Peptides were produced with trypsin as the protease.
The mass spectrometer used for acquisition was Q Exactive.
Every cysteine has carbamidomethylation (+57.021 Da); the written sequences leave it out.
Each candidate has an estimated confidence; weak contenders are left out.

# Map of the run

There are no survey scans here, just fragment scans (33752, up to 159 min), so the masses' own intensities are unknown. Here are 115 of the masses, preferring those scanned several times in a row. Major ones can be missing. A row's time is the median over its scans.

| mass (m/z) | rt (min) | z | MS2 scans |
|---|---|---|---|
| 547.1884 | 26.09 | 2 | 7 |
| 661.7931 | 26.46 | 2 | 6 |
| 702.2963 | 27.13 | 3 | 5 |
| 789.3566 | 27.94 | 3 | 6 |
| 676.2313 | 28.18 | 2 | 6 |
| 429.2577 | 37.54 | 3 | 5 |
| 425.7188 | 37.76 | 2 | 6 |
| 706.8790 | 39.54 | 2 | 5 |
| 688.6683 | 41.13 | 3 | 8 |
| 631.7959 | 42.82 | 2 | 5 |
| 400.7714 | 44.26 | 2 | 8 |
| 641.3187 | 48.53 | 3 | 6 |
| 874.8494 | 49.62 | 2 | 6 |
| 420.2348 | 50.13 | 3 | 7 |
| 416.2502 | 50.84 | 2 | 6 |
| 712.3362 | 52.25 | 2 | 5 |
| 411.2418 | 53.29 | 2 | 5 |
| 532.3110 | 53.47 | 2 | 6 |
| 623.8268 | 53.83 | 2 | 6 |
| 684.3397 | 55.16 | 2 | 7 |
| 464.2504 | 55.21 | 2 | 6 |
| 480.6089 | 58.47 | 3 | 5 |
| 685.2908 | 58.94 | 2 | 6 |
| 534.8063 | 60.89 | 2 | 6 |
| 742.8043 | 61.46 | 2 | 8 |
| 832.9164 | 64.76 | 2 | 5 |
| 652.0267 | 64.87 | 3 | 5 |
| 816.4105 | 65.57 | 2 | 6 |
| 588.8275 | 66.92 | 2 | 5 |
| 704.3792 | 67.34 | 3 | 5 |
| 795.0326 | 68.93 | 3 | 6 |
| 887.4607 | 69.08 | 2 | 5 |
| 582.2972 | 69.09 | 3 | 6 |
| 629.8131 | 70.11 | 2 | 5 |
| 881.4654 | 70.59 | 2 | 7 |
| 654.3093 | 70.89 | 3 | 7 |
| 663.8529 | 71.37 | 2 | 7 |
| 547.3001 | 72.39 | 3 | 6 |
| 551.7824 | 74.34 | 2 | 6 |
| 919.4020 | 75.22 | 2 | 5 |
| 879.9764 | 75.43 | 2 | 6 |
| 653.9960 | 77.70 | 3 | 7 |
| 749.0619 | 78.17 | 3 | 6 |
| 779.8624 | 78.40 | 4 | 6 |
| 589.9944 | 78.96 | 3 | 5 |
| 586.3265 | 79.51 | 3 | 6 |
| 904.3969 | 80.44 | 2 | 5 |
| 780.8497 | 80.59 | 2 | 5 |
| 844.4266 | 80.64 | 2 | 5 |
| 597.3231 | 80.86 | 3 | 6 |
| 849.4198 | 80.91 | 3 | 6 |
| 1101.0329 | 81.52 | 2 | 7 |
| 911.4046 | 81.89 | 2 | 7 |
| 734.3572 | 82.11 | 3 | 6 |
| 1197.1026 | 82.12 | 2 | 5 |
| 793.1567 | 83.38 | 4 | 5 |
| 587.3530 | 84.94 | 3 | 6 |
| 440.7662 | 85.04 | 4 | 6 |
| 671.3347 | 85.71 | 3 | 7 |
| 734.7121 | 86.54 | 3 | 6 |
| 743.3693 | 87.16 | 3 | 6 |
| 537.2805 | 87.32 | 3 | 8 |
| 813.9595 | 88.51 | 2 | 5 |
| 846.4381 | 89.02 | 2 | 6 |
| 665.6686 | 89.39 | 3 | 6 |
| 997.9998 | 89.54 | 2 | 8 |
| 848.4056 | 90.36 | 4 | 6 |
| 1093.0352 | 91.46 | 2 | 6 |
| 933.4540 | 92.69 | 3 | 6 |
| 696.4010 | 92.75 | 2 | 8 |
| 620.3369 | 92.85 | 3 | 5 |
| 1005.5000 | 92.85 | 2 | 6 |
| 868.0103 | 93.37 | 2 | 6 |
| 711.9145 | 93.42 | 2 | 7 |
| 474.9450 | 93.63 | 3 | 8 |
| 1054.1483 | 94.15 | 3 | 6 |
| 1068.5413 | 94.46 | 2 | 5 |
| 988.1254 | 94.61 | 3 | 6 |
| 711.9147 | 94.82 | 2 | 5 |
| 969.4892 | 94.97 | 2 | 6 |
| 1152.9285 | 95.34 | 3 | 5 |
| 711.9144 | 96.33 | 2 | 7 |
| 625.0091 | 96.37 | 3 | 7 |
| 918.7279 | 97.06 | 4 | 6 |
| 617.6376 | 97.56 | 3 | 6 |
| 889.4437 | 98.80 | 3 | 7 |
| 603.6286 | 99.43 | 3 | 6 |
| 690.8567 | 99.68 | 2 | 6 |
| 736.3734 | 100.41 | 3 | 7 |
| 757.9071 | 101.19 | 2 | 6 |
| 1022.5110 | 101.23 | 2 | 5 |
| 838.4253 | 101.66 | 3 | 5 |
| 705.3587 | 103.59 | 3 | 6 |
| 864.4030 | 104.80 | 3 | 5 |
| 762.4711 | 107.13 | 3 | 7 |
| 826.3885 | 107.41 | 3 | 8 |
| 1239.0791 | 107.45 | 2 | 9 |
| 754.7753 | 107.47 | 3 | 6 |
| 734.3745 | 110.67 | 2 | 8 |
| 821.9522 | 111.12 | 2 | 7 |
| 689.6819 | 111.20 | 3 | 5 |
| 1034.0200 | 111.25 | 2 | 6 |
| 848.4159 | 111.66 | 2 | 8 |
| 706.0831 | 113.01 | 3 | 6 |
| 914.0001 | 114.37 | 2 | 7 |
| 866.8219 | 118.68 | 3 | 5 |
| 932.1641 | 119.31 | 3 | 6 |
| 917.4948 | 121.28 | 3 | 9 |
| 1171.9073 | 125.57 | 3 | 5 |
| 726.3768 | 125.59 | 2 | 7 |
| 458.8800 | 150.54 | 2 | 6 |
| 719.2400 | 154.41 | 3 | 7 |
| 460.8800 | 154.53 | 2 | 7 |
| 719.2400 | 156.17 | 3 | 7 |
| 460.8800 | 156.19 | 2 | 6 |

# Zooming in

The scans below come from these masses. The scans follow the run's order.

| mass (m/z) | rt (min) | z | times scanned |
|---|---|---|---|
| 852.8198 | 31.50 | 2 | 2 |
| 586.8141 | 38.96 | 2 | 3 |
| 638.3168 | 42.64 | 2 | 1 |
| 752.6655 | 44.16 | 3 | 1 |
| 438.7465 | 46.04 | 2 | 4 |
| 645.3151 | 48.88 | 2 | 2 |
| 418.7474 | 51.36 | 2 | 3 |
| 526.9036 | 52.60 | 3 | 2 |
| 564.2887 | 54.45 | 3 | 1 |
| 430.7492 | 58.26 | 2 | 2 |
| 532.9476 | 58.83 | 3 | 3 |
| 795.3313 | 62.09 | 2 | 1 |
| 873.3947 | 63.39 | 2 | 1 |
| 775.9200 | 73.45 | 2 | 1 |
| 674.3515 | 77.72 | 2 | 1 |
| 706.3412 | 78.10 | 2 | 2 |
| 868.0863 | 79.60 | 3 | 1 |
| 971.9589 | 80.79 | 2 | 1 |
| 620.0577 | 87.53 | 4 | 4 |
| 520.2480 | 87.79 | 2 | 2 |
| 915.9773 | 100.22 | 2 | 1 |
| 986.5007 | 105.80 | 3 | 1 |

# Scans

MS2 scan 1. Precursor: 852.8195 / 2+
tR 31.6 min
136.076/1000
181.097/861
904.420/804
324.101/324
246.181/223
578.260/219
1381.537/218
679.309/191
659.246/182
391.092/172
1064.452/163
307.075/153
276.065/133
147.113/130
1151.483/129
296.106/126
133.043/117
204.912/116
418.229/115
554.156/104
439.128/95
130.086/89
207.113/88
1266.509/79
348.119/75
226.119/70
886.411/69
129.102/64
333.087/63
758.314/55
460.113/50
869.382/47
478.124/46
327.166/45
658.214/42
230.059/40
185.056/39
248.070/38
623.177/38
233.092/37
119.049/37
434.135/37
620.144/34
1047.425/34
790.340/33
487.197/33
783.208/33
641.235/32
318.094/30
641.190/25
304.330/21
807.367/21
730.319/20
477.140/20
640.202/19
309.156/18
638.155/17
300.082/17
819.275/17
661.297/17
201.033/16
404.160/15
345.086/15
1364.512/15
Best hit: YCDDSCPQTCGDVK 99%
Peak labels: 136.076 immonium Y, 904.420 y(8), 324.101 b(2), 246.181 y(2), 578.260 y(5), 1381.537 y(12), 679.309 y(6), 659.246 internal-PQTCGD, 391.092 internal-CDD, 1064.452 y(9), 276.065 internal-CD, 147.113 y(1), 1151.483 y(10), 296.106 a(2), 133.043 immonium C(cam), 418.229 y(4), 554.156 b(4), 439.128 b(3), 130.086 y(1)-NH3, 1266.509 y(11), 226.119 internal-PQ, 886.411 y(8)-H2O, 129.102 y(1)-H2O, 333.087 internal-CGD, 478.124 internal-CDDS, 327.166 internal-PQT, 230.059 internal-SC-H2O, 248.070 internal-SC, 623.177 b(5)-H2O, 434.135 internal-TCGD, 1047.425 y(9)-NH3, 790.340 y(7)-NH3, 487.197 internal-CPQT, 783.208 b(6)-H2O, 318.094 internal-DDS, 641.190 b(5), 807.367 y(7), 309.156 internal-PQT-H2O, 300.082 internal-DDS-H2O, 661.297 y(6)-H2O, 1364.512 y(12)-NH3

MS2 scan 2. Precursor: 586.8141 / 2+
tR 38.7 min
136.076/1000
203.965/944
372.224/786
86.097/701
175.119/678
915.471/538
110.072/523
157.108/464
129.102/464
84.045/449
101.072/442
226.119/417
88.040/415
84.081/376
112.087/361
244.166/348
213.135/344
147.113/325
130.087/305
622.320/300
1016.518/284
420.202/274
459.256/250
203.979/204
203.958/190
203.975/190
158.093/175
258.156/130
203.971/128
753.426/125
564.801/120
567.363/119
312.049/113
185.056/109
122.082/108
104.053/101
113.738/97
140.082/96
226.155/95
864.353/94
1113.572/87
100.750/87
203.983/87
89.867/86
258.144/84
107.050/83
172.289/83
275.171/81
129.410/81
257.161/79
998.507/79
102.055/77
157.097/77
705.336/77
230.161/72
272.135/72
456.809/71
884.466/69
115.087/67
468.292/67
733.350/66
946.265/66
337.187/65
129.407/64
Best hit: RTPLVGEMNR 99%
Peak labels: 86.097 immonium L/I, 175.119 y(1), 915.471 y(8), 157.108 y(1)-H2O, 84.045 immonium E-H2O, 112.087 immonium R-NH3, 1016.518 y(9), 420.202 y(3), 158.093 y(1)-NH3, 258.156 b(2), 753.426 b(7), 567.363 b(5), 104.053 immonium M, 998.507 b(9), 102.055 immonium E, 705.336 y(6), 230.161 a(2), 272.135 y(2)-NH3, 884.466 b(8), 468.292 b(4)

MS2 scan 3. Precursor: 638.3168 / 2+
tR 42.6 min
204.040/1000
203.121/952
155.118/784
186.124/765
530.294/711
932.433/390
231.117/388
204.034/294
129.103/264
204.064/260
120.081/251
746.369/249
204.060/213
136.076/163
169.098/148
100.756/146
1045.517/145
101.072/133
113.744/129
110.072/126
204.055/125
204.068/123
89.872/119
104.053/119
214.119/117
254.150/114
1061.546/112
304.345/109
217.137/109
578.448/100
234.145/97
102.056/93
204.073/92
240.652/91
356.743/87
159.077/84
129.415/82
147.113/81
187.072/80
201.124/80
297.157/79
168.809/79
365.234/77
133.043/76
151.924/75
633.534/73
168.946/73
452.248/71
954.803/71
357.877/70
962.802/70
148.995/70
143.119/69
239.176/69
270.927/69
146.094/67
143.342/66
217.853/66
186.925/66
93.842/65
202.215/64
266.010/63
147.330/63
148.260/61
Best hit: VMLGETDPAQSK 99%
Peak labels: 203.121 a(2), 530.294 y(5), 932.433 y(9), 231.117 b(2), 129.103 y(1)-H2O, 746.369 y(7), 1045.517 y(10), 101.072 immonium Q, 104.053 immonium M, 234.145 y(2), 102.056 immonium E, 147.113 y(1), 297.157 internal-PAQ

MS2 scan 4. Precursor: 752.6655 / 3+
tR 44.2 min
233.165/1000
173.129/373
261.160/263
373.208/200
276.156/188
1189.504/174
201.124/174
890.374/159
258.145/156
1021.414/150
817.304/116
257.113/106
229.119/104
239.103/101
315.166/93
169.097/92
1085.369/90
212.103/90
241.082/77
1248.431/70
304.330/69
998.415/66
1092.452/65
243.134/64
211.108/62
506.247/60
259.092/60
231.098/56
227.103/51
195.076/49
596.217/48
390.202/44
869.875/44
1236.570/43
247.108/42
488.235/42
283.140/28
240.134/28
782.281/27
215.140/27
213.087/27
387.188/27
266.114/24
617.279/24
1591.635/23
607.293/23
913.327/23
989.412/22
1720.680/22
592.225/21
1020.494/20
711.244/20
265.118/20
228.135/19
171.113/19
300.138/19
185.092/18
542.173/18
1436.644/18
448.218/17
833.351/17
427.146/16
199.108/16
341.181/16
Best hit: FLEEADDEASEREQTTEEK 90%
Peak labels: 233.165 a(2), 261.160 b(2), 276.156 y(2), 258.145 y(2)-H2O, 998.415 y(17)++, 506.247 y(4), 390.202 b(3), 1236.570 y(10), 488.235 y(4)-H2O, 387.188 y(3)-H2O, 607.293 y(5), 989.412 y(17)-H2O++, 1020.494 y(8), 1436.644 y(12)

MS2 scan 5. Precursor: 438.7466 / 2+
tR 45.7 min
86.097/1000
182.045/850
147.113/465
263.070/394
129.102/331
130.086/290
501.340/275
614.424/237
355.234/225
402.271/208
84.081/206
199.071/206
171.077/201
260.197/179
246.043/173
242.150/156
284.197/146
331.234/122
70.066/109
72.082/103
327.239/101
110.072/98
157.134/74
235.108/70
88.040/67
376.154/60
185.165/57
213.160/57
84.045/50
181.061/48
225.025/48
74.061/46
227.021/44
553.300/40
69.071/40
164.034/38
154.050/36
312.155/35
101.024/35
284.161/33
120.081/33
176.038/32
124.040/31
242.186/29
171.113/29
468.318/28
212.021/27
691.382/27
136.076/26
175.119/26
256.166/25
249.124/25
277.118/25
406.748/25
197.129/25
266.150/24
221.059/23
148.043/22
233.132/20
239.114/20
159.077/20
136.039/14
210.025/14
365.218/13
Best hit: DM[Oxidation]IVAAIK 99%
Peak labels: 86.097 immonium L/I, 147.113 y(1), 263.070 b(2), 129.102 y(1)-H2O, 130.086 y(1)-NH3, 501.340 y(5), 614.424 y(6), 355.234 internal-IVAA, 402.271 y(4), 84.081 immonium K-NH3, 199.071 b(2)-CH4SO, 260.197 y(2), 242.150 internal-VAA, 284.197 internal-IVA, 331.234 y(3), 72.082 immonium V, 88.040 a(1), 376.154 b(3), 185.165 internal-IV-CO, 213.160 internal-IV, 553.300 b(6)-CH4SO, 312.155 b(3)-CH4SO, 242.186 y(2)-H2O, 171.113 internal-VA, 256.166 internal-AAI, 406.748 precursor-CH4SO++

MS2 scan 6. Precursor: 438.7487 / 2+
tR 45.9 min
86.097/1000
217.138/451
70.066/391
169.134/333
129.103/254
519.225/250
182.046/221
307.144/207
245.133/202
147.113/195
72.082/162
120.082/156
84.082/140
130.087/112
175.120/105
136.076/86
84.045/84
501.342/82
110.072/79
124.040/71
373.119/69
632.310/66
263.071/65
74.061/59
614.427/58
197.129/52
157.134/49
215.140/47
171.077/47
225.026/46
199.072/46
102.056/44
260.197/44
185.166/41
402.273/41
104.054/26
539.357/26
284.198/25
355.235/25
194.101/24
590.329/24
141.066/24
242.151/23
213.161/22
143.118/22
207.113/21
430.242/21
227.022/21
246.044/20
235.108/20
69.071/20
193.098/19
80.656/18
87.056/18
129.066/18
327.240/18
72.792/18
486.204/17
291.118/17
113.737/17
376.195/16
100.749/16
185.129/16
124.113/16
The same precursor as scan 5 and at about the same time. The peaks in common include scan 5's b(2), y(1), y(2), y(4), y(5) and y(6).
Best hit: DM[Oxidation]IVAAIK 98%
Peak labels: 86.097 immonium L/I, 129.103 y(1)-H2O, 147.113 y(1), 72.082 immonium V, 84.082 immonium K-NH3, 130.087 y(1)-NH3, 501.342 y(5), 263.071 b(2), 614.427 y(6), 199.072 b(2)-CH4SO, 260.197 y(2), 402.273 y(4), 104.054 immonium M, 284.198 internal-IVA, 355.235 internal-IVAA, 242.151 internal-VAA

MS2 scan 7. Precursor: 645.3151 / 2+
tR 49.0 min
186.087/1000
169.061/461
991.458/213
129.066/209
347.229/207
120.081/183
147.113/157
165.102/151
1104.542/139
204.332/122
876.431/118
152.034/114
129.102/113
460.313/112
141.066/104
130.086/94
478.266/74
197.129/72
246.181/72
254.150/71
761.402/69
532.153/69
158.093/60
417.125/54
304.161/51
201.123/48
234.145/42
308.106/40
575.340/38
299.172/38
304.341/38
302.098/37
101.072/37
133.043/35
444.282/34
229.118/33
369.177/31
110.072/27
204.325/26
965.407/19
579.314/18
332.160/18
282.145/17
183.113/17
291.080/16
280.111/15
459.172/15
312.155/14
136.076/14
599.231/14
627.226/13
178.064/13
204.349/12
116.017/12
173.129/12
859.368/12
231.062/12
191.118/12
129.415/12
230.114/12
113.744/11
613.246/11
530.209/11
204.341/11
Best hit: GQLDDDADITVK 99%
Peak labels: 186.087 b(2), 169.061 b(2)-NH3, 991.458 y(9), 347.229 y(3), 147.113 y(1), 1104.542 y(10), 876.431 y(8), 129.102 y(1)-H2O, 460.313 y(4), 130.086 y(1)-NH3, 246.181 y(2), 761.402 y(7), 158.093 a(2), 417.125 internal-DDDA, 201.123 internal-TV, 575.340 y(5), 299.172 b(3), 302.098 internal-DDA, 101.072 immonium Q, 229.118 internal-LD, 282.145 b(3)-NH3, 183.113 internal-TV-H2O, 459.172 internal-LDDD, 627.226 b(6)-NH3, 173.129 internal-TV-CO, 231.062 internal-DD

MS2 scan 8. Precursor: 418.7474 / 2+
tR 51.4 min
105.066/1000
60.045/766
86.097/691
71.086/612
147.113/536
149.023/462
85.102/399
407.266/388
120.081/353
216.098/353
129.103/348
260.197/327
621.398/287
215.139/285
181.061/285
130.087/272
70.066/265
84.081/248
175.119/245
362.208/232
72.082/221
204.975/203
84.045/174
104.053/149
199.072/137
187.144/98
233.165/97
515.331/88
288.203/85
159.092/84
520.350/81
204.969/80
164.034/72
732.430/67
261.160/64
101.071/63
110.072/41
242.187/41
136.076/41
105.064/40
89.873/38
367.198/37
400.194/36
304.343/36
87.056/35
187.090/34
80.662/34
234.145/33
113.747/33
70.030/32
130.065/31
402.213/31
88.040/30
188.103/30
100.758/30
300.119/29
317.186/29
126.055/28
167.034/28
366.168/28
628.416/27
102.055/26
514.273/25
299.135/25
Best hit: SQTIFLK 90%
Peak labels: 60.045 a(1), 86.097 immonium L/I, 147.113 y(1), 407.266 y(3), 120.081 immonium F, 216.098 b(2), 129.103 y(1)-H2O, 260.197 y(2), 621.398 y(5), 130.087 y(1)-NH3, 84.081 immonium K-NH3, 362.208 internal-TIF, 84.045 immonium Q-NH3, 199.072 b(2)-NH3, 520.350 y(4), 732.430 y(6)-NH3, 101.071 immonium Q, 242.187 y(2)-H2O, 188.103 a(2), 300.119 b(3)-NH3, 299.135 b(3)-H2O

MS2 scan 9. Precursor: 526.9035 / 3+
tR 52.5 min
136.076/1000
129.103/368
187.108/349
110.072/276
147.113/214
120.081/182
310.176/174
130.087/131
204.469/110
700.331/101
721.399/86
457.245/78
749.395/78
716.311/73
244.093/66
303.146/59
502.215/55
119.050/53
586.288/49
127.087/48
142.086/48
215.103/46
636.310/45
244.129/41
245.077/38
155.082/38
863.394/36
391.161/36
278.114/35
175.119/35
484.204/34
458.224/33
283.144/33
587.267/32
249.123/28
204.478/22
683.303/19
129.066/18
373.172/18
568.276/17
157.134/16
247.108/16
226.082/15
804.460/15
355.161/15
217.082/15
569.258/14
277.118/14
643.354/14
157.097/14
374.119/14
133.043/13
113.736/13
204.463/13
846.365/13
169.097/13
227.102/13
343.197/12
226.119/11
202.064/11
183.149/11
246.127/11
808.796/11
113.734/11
Best hit: DVKDEEYNEFYK 99%
Peak labels: 136.076 immonium Y, 129.103 y(1)-H2O, 187.108 a(2), 147.113 y(1), 120.081 immonium F, 310.176 y(2), 130.087 y(1)-NH3, 700.331 y(5), 457.245 y(3), 716.311 b(6), 244.093 internal-NE, 502.215 internal-KDEE, 586.288 y(4), 215.103 b(2), 244.129 internal-KD, 245.077 internal-DE, 863.394 y(6), 391.161 internal-NEF, 278.114 internal-YN, 458.224 b(4), 587.267 b(5), 249.123 internal-EF-CO, 683.303 y(5)-NH3, 373.172 internal-KDE, 568.276 y(4)-H2O, 226.082 internal-NE-H2O, 355.161 internal-KDE-H2O, 217.082 internal-DE-CO, 569.258 b(5)-H2O, 277.118 internal-EF, 374.119 internal-DEE, 846.365 y(6)-NH3, 343.197 b(3)

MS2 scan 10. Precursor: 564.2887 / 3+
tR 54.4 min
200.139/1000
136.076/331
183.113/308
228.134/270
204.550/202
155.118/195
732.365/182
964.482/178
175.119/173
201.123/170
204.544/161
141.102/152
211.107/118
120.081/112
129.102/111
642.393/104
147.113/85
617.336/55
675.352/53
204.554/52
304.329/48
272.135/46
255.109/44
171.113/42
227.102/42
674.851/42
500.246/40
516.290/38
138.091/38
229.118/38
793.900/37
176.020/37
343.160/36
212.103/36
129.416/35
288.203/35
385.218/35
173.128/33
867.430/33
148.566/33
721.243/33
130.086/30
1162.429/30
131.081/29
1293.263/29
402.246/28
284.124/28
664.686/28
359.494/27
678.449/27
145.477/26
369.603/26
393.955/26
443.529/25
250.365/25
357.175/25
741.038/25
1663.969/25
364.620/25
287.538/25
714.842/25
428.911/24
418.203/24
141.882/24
Best hit: NLDIDRPSYTNLNR 99%
Peak labels: 200.139 a(2), 136.076 immonium Y, 228.134 b(2), 732.365 y(12)++, 964.482 y(8), 175.119 y(1), 201.123 internal-LD-CO, 211.107 b(2)-NH3, 617.336 y(5), 675.352 y(11)++ isotope, 272.135 y(2)-NH3, 674.851 y(11)++, 500.246 internal-DIDR, 516.290 y(4), 229.118 internal-LD, 343.160 b(3), 385.218 y(3)-NH3, 867.430 y(7), 402.246 y(3)

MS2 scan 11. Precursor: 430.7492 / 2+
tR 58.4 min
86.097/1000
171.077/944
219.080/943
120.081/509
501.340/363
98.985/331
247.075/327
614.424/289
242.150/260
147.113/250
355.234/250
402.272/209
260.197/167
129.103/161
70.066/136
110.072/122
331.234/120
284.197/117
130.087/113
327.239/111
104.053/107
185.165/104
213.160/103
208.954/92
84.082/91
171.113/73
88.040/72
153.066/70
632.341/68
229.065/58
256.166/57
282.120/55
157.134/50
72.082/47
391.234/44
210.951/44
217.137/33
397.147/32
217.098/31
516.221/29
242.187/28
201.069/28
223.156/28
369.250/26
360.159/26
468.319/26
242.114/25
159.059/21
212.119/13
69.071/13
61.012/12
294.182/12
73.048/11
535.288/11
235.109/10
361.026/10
Against scan 5, the neutral mass is about 15.99 Da lighter. Shared peaks include scan 5's y(1), y(2), y(3), y(4), y(5) and y(6). Shifted by that mass: that scan's b(2) to 247.075, b(3) to 360.159.
Best hit: DMIVAAIK 99%
Peak labels: 86.097 immonium L/I, 219.080 a(2), 501.340 y(5), 247.075 b(2), 614.424 y(6), 242.150 internal-VAA, 147.113 y(1), 355.234 internal-IVAA, 402.272 y(4), 260.197 y(2), 129.103 y(1)-H2O, 331.234 y(3), 284.197 internal-IVA, 130.087 y(1)-NH3, 104.053 immonium M, 185.165 internal-IV-CO, 213.160 internal-IV, 84.082 immonium K-NH3, 171.113 internal-VA, 88.040 a(1), 229.065 b(2)-H2O, 256.166 internal-AAI, 72.082 immonium V, 242.187 y(2)-H2O, 360.159 b(3)

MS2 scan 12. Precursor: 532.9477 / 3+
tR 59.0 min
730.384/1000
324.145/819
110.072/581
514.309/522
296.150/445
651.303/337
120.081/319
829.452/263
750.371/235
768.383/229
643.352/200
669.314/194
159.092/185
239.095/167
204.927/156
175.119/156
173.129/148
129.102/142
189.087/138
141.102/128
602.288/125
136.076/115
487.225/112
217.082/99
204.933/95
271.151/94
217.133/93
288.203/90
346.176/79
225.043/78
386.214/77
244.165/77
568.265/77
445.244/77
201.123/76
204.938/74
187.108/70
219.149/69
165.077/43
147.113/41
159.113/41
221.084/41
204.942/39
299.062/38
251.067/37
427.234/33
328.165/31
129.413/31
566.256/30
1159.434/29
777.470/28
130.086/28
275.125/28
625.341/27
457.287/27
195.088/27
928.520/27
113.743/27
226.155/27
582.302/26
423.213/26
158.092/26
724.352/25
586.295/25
Best hit: HWPFTVVSEGGRPK 99%
Peak labels: 730.384 y(7), 324.145 b(2), 110.072 immonium H, 514.309 y(5), 296.150 a(2), 651.303 b(5)-H2O, 120.081 immonium F, 829.452 y(8), 750.371 b(6)-H2O, 768.383 b(6), 643.352 y(6), 669.314 b(5), 159.092 immonium W, 173.129 internal-TV-CO, 129.102 y(1)-H2O, 189.087 internal-SE-CO, 217.082 internal-SE, 271.151 internal-GGR, 346.176 internal-PFT, 244.165 y(2), 568.265 b(4), 445.244 internal-PFTV, 201.123 internal-TV, 187.108 internal-VS, 147.113 y(1), 159.113 internal-VS-CO, 328.165 internal-PFT-H2O, 130.086 y(1)-NH3, 625.341 y(6)-H2O, 457.287 y(4), 928.520 y(9), 226.155 y(2)-H2O

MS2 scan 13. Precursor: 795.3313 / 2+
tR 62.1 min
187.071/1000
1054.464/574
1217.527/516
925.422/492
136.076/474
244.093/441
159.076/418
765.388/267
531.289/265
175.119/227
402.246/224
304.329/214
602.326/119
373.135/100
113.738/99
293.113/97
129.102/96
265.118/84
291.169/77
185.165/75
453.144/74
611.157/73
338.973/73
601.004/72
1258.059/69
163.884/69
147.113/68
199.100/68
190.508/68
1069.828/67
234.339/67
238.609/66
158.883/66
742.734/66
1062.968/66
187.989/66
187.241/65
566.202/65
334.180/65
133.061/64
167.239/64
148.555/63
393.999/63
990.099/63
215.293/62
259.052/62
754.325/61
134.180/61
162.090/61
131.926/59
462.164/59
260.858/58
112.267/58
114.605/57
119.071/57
Best hit: DAGEYECYAENLR 99%
Peak labels: 187.071 b(2), 1054.464 y(8), 1217.527 y(9), 925.422 y(7), 136.076 immonium Y, 244.093 b(3), 159.076 a(2), 765.388 y(6), 531.289 y(4), 175.119 y(1), 402.246 y(3), 602.326 y(5), 373.135 b(4), 293.113 internal-EY, 265.118 internal-EY-CO, 453.144 internal-YEC

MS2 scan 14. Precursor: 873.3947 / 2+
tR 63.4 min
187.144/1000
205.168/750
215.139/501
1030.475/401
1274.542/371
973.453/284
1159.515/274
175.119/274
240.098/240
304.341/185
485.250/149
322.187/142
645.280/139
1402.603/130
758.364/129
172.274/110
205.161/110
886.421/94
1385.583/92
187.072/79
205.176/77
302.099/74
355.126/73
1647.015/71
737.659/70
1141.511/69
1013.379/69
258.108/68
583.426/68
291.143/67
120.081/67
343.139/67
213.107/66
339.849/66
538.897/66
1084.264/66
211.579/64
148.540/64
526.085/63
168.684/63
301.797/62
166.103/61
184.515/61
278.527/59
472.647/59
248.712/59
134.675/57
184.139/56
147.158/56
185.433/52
Best hit: TLEQDEGSQICYFR 99%
Peak labels: 187.144 a(2), 215.139 b(2), 1030.475 y(8), 1274.542 y(10), 973.453 y(7), 1159.515 y(9), 175.119 y(1), 240.098 internal-EQ-H2O, 485.250 y(3), 322.187 y(2), 645.280 y(4), 1402.603 y(11), 758.364 y(5), 886.421 y(6), 1385.583 y(11)-NH3, 187.072 internal-EG, 302.099 internal-DEG, 1141.511 y(9)-H2O, 258.108 internal-EQ, 120.081 immonium F

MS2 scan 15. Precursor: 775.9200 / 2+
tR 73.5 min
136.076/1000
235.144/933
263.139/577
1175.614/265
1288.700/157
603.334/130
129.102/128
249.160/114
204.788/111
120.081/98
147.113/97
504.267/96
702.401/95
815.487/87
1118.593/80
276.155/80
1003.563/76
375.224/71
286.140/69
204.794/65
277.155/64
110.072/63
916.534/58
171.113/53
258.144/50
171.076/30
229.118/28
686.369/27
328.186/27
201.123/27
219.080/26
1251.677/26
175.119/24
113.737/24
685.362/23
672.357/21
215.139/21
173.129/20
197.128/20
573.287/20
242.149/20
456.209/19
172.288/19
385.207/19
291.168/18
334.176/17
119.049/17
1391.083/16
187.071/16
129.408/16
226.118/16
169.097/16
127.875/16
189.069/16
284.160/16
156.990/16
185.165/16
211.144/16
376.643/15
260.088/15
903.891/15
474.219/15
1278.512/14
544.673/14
Best hit: VYLGDSTLVVEVEK 99%
Peak labels: 136.076 immonium Y, 235.144 a(2), 263.139 b(2), 1175.614 y(11), 1288.700 y(12), 603.334 y(5), 129.102 y(1)-H2O, 249.160 internal-YL-CO, 147.113 y(1), 504.267 y(4), 702.401 y(6), 815.487 y(7), 1118.593 y(10), 276.155 y(2), 1003.563 y(9), 375.224 y(3), 286.140 internal-LGD, 277.155 internal-YL, 916.534 y(8), 171.113 internal-LG, 258.144 y(2)-H2O, 229.118 internal-VE, 328.186 internal-VVE, 201.123 internal-VE-CO, 215.139 internal-TL, 197.128 internal-TL-H2O, 334.176 internal-YLG, 260.088 internal-GDS

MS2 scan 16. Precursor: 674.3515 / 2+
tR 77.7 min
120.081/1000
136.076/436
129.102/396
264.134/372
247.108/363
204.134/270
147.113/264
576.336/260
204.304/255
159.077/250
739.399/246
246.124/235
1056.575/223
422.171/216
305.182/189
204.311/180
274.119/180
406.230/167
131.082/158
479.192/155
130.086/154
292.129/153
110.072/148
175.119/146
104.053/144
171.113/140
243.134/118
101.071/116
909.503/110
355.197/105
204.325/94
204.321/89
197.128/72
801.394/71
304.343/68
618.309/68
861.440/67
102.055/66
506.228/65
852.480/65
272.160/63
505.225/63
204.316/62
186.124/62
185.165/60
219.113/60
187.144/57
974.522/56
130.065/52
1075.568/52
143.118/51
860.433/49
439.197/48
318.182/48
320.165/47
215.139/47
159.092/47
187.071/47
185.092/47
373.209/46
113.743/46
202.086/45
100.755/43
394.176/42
Best hit: QYFGLYGLTTGK 99%
Peak labels: 120.081 immonium F, 136.076 immonium Y, 129.102 y(1)-H2O, 264.134 a(2), 204.134 y(2), 147.113 y(1), 576.336 y(6), 159.077 internal-TG, 739.399 y(7), 1056.575 y(10), 422.171 b(3)-NH3, 305.182 y(3), 274.119 b(2)-H2O, 406.230 y(4), 131.082 internal-TG-CO, 479.192 b(4)-NH3, 130.086 y(1)-NH3, 292.129 b(2), 171.113 internal-GL, 101.071 a(1), 909.503 y(9), 197.128 internal-LT-H2O, 852.480 y(8), 272.160 internal-GLT, 186.124 y(2)-H2O, 187.144 internal-LT-CO, 143.118 internal-GL-CO, 439.197 b(3), 318.182 internal-FGL, 215.139 internal-LT, 373.209 internal-GLTT

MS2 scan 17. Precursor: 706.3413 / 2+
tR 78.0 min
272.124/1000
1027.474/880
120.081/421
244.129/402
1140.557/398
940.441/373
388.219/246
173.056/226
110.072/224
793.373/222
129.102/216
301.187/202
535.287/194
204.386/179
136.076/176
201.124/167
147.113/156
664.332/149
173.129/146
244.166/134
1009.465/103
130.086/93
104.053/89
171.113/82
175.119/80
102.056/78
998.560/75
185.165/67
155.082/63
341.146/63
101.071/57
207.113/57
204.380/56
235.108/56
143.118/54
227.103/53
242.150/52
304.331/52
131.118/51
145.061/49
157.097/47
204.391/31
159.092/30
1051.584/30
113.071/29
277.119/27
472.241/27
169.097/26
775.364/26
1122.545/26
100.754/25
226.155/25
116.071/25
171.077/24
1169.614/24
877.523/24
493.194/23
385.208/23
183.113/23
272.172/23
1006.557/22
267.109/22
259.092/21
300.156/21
Best hit: DGVISFEEFSGPK 99%
Peak labels: 272.124 b(3), 1027.474 y(9), 120.081 immonium F, 244.129 a(3), 1140.557 y(10), 940.441 y(8), 388.219 y(4), 173.056 b(2), 793.373 y(7), 129.102 y(1)-H2O, 301.187 y(3), 535.287 y(5), 201.124 internal-IS, 147.113 y(1), 664.332 y(6), 173.129 internal-IS-CO, 244.166 y(2), 1009.465 y(9)-H2O, 130.086 y(1)-NH3, 102.056 immonium E, 155.082 internal-GP, 207.113 internal-SF-CO, 235.108 internal-SF, 145.061 a(2), 157.097 internal-GV, 277.119 internal-FE, 472.241 b(5), 775.364 y(7)-H2O, 1122.545 y(10)-H2O, 226.155 y(2)-H2O, 493.194 internal-SFEE, 385.208 b(4), 183.113 internal-IS-H2O, 259.092 internal-EE

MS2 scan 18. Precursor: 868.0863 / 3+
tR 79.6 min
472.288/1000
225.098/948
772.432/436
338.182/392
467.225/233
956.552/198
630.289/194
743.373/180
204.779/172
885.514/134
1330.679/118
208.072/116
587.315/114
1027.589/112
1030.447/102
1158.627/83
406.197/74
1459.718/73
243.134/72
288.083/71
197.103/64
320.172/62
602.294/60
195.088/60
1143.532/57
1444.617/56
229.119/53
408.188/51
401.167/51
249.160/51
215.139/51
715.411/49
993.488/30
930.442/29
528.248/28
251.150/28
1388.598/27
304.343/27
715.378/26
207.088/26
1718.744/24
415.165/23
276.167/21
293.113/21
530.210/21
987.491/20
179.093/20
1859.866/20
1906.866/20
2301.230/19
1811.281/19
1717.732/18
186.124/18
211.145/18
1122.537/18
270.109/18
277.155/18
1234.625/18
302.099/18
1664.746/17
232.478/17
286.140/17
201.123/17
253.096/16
Best hit: SHLEYIGDDLEGDMAAIGKDPVTR 99%
Peak labels: 472.288 y(4), 225.098 b(2), 772.432 y(7), 338.182 b(3), 467.225 b(4), 956.552 y(9), 630.289 b(5), 743.373 b(6), 885.514 y(8), 1330.679 y(13), 587.315 y(5), 1027.589 y(10), 1030.447 b(9), 1158.627 y(11), 406.197 internal-LEY, 1459.718 y(14), 243.134 internal-LE, 288.083 internal-GDD, 197.103 a(2), 320.172 b(3)-H2O, 602.294 a(5), 1143.532 b(10), 1444.617 b(13), 229.119 internal-DL, 401.167 internal-IGDD, 249.160 internal-YI-CO, 215.139 internal-LE-CO, 715.411 y(6), 930.442 y(18)++, 251.150 internal-HL, 715.378 a(6), 207.088 b(2)-H2O, 1718.744 b(16) isotope, 276.167 y(2), 293.113 internal-EY, 1859.866 y(18), 1717.732 b(16), 186.124 internal-GK, 277.155 internal-YI, 302.099 internal-EGD, 286.140 internal-IGD, 201.123 internal-VT

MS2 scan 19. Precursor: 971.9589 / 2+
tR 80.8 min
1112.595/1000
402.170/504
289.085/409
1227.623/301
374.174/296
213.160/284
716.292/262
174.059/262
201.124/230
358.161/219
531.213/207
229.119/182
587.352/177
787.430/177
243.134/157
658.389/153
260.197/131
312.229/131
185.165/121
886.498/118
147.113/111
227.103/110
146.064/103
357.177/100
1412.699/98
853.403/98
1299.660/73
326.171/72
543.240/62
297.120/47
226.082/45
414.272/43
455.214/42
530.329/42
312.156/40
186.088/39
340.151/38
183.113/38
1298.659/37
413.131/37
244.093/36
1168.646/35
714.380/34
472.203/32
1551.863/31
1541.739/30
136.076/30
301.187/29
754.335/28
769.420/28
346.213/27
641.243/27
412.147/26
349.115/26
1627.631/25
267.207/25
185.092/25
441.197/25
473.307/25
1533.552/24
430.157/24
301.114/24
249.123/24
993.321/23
Best hit: [Acetyl]-MDLENADPEVEAGGNVLK 99%
Peak labels: 1112.595 y(11), 402.170 b(3), 289.085 b(2), 1227.623 y(12), 374.174 a(3), 213.160 internal-VL, 716.292 b(6), 174.059 b(1), 201.124 internal-DL-CO, 358.161 internal-DLE, 531.213 b(4), 229.119 internal-DL, 587.352 y(6), 787.430 y(8), 243.134 internal-LE, 658.389 y(7), 260.197 y(2), 185.165 internal-VL-CO, 886.498 y(9), 147.113 y(1), 227.103 internal-PE, 146.064 a(1), 357.177 internal-LEN, 1412.699 y(14), 326.171 internal-PEV, 226.082 internal-EN-H2O, 455.214 internal-PEVE, 530.329 y(5), 186.088 internal-NA, 340.151 internal-DLE-H2O, 1298.659 y(13), 244.093 internal-EN, 472.203 internal-DLEN, 1541.739 y(15), 769.420 y(8)-H2O, 441.197 internal-DPEV, 473.307 y(4), 430.157 internal-ENAD, 301.114 internal-NAD

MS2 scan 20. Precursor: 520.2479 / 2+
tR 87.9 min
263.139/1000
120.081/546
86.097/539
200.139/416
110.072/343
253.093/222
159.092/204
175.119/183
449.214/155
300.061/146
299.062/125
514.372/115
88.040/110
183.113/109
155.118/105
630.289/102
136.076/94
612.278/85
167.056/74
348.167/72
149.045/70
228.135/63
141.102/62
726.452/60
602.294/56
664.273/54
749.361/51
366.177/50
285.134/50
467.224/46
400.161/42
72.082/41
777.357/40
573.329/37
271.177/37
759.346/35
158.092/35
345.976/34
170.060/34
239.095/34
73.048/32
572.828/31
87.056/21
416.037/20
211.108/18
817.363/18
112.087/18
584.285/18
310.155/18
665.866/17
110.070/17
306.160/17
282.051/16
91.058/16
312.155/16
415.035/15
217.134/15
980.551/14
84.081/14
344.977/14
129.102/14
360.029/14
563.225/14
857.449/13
Best hit: HDLTYFPF 95%
Peak labels: 263.139 y(2), 120.081 immonium F, 86.097 immonium L/I, 110.072 immonium H, 253.093 b(2), 449.214 b(4)-H2O, 88.040 immonium D, 630.289 b(5), 136.076 immonium Y, 612.278 b(5)-H2O, 348.167 b(3)-H2O, 602.294 a(5), 749.361 a(6), 366.177 b(3), 467.224 b(4), 777.357 b(6), 759.346 b(6)-H2O

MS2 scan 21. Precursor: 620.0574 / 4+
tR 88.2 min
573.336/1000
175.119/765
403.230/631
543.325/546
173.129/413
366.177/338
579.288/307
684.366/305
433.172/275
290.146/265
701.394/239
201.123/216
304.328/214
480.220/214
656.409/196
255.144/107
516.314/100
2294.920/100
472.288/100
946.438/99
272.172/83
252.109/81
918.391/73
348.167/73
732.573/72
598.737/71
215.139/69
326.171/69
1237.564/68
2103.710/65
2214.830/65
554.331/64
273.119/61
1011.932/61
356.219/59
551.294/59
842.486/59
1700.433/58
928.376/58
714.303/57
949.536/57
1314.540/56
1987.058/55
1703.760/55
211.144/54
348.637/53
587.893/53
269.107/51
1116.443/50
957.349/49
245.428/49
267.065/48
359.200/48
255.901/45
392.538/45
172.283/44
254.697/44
Best hit: DIHNVYGFYQHMATVQGLIDR 99%
Peak labels: 573.336 y(5), 175.119 y(1), 403.230 y(3), 366.177 b(3), 579.288 b(5), 684.366 y(6)-NH3, 290.146 y(2), 701.394 y(6), 201.123 a(2), 480.220 b(4), 516.314 y(4), 946.438 b(8), 252.109 internal-HN, 348.167 b(3)-H2O, 1237.564 b(10), 273.119 y(2)-NH3, 551.294 a(5), 269.107 internal-HM

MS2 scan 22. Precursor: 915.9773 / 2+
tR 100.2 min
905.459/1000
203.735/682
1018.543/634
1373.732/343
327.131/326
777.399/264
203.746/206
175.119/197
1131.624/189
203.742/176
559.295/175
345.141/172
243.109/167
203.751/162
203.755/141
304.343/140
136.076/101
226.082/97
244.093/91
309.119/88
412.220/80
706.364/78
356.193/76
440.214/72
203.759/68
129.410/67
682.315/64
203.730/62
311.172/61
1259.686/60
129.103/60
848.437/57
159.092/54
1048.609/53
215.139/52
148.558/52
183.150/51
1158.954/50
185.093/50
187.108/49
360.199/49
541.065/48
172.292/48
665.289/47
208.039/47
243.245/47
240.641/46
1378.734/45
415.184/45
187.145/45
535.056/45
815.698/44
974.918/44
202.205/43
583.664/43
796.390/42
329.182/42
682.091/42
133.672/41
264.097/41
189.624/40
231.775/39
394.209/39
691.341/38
Best hit: ENTINQLIGAAFGAAGQR 99%
Peak labels: 905.459 y(10), 1018.543 y(11), 1373.732 y(14), 327.131 b(3)-H2O, 777.399 y(8), 175.119 y(1), 1131.624 y(12), 559.295 y(6), 345.141 b(3), 243.109 internal-NQ, 226.082 b(2)-H2O, 244.093 b(2), 706.364 y(7), 356.193 internal-INQ, 440.214 b(4)-H2O, 682.315 b(6)-H2O, 311.172 internal-NTI-H2O, 1259.686 y(13), 848.437 y(9), 215.139 internal-TI, 360.199 y(3), 187.145 internal-TI-CO, 796.390 b(7)-NH3, 329.182 internal-NTI

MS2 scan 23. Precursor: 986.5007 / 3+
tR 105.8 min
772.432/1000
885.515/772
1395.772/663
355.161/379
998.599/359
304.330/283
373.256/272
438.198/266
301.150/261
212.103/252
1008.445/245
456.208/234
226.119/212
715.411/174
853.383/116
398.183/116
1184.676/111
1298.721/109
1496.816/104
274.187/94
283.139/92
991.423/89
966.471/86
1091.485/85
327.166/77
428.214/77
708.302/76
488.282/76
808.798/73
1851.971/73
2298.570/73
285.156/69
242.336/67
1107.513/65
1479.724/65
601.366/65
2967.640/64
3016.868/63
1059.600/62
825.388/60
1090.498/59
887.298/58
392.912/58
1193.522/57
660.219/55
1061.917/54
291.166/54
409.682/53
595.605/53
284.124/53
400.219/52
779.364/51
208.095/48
Best hit: none found

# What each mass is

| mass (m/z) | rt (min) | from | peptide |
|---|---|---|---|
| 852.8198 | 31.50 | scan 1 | YCDDSCPQTCGDVK |
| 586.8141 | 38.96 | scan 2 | RTPLVGEMNR |
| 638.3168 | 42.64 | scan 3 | VMLGETDPAQSK |
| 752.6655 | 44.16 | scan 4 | FLEEADDEASEREQTTEEK |
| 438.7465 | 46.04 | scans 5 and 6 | DM[Oxidation]IVAAIK |
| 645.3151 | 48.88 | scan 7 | GQLDDDADITVK |
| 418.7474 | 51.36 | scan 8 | SQTIFLK |
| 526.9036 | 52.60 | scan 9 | DVKDEEYNEFYK |
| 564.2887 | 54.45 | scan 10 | NLDIDRPSYTNLNR |
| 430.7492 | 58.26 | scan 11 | DMIVAAIK |
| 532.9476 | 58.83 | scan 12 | HWPFTVVSEGGRPK |
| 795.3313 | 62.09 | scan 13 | DAGEYECYAENLR |
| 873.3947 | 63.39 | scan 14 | TLEQDEGSQICYFR |
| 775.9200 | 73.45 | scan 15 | VYLGDSTLVVEVEK |
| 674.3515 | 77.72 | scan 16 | QYFGLYGLTTGK |
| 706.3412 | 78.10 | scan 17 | DGVISFEEFSGPK |
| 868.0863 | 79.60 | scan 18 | SHLEYIGDDLEGDMAAIGKDPVTR |
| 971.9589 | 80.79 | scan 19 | [Acetyl]-MDLENADPEVEAGGNVLK |
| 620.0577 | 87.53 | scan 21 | DIHNVYGFYQHMATVQGLIDR |
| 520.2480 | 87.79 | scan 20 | HDLTYFPF |
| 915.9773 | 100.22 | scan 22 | ENTINQLIGAAFGAAGQR |
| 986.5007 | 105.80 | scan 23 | unlabelled |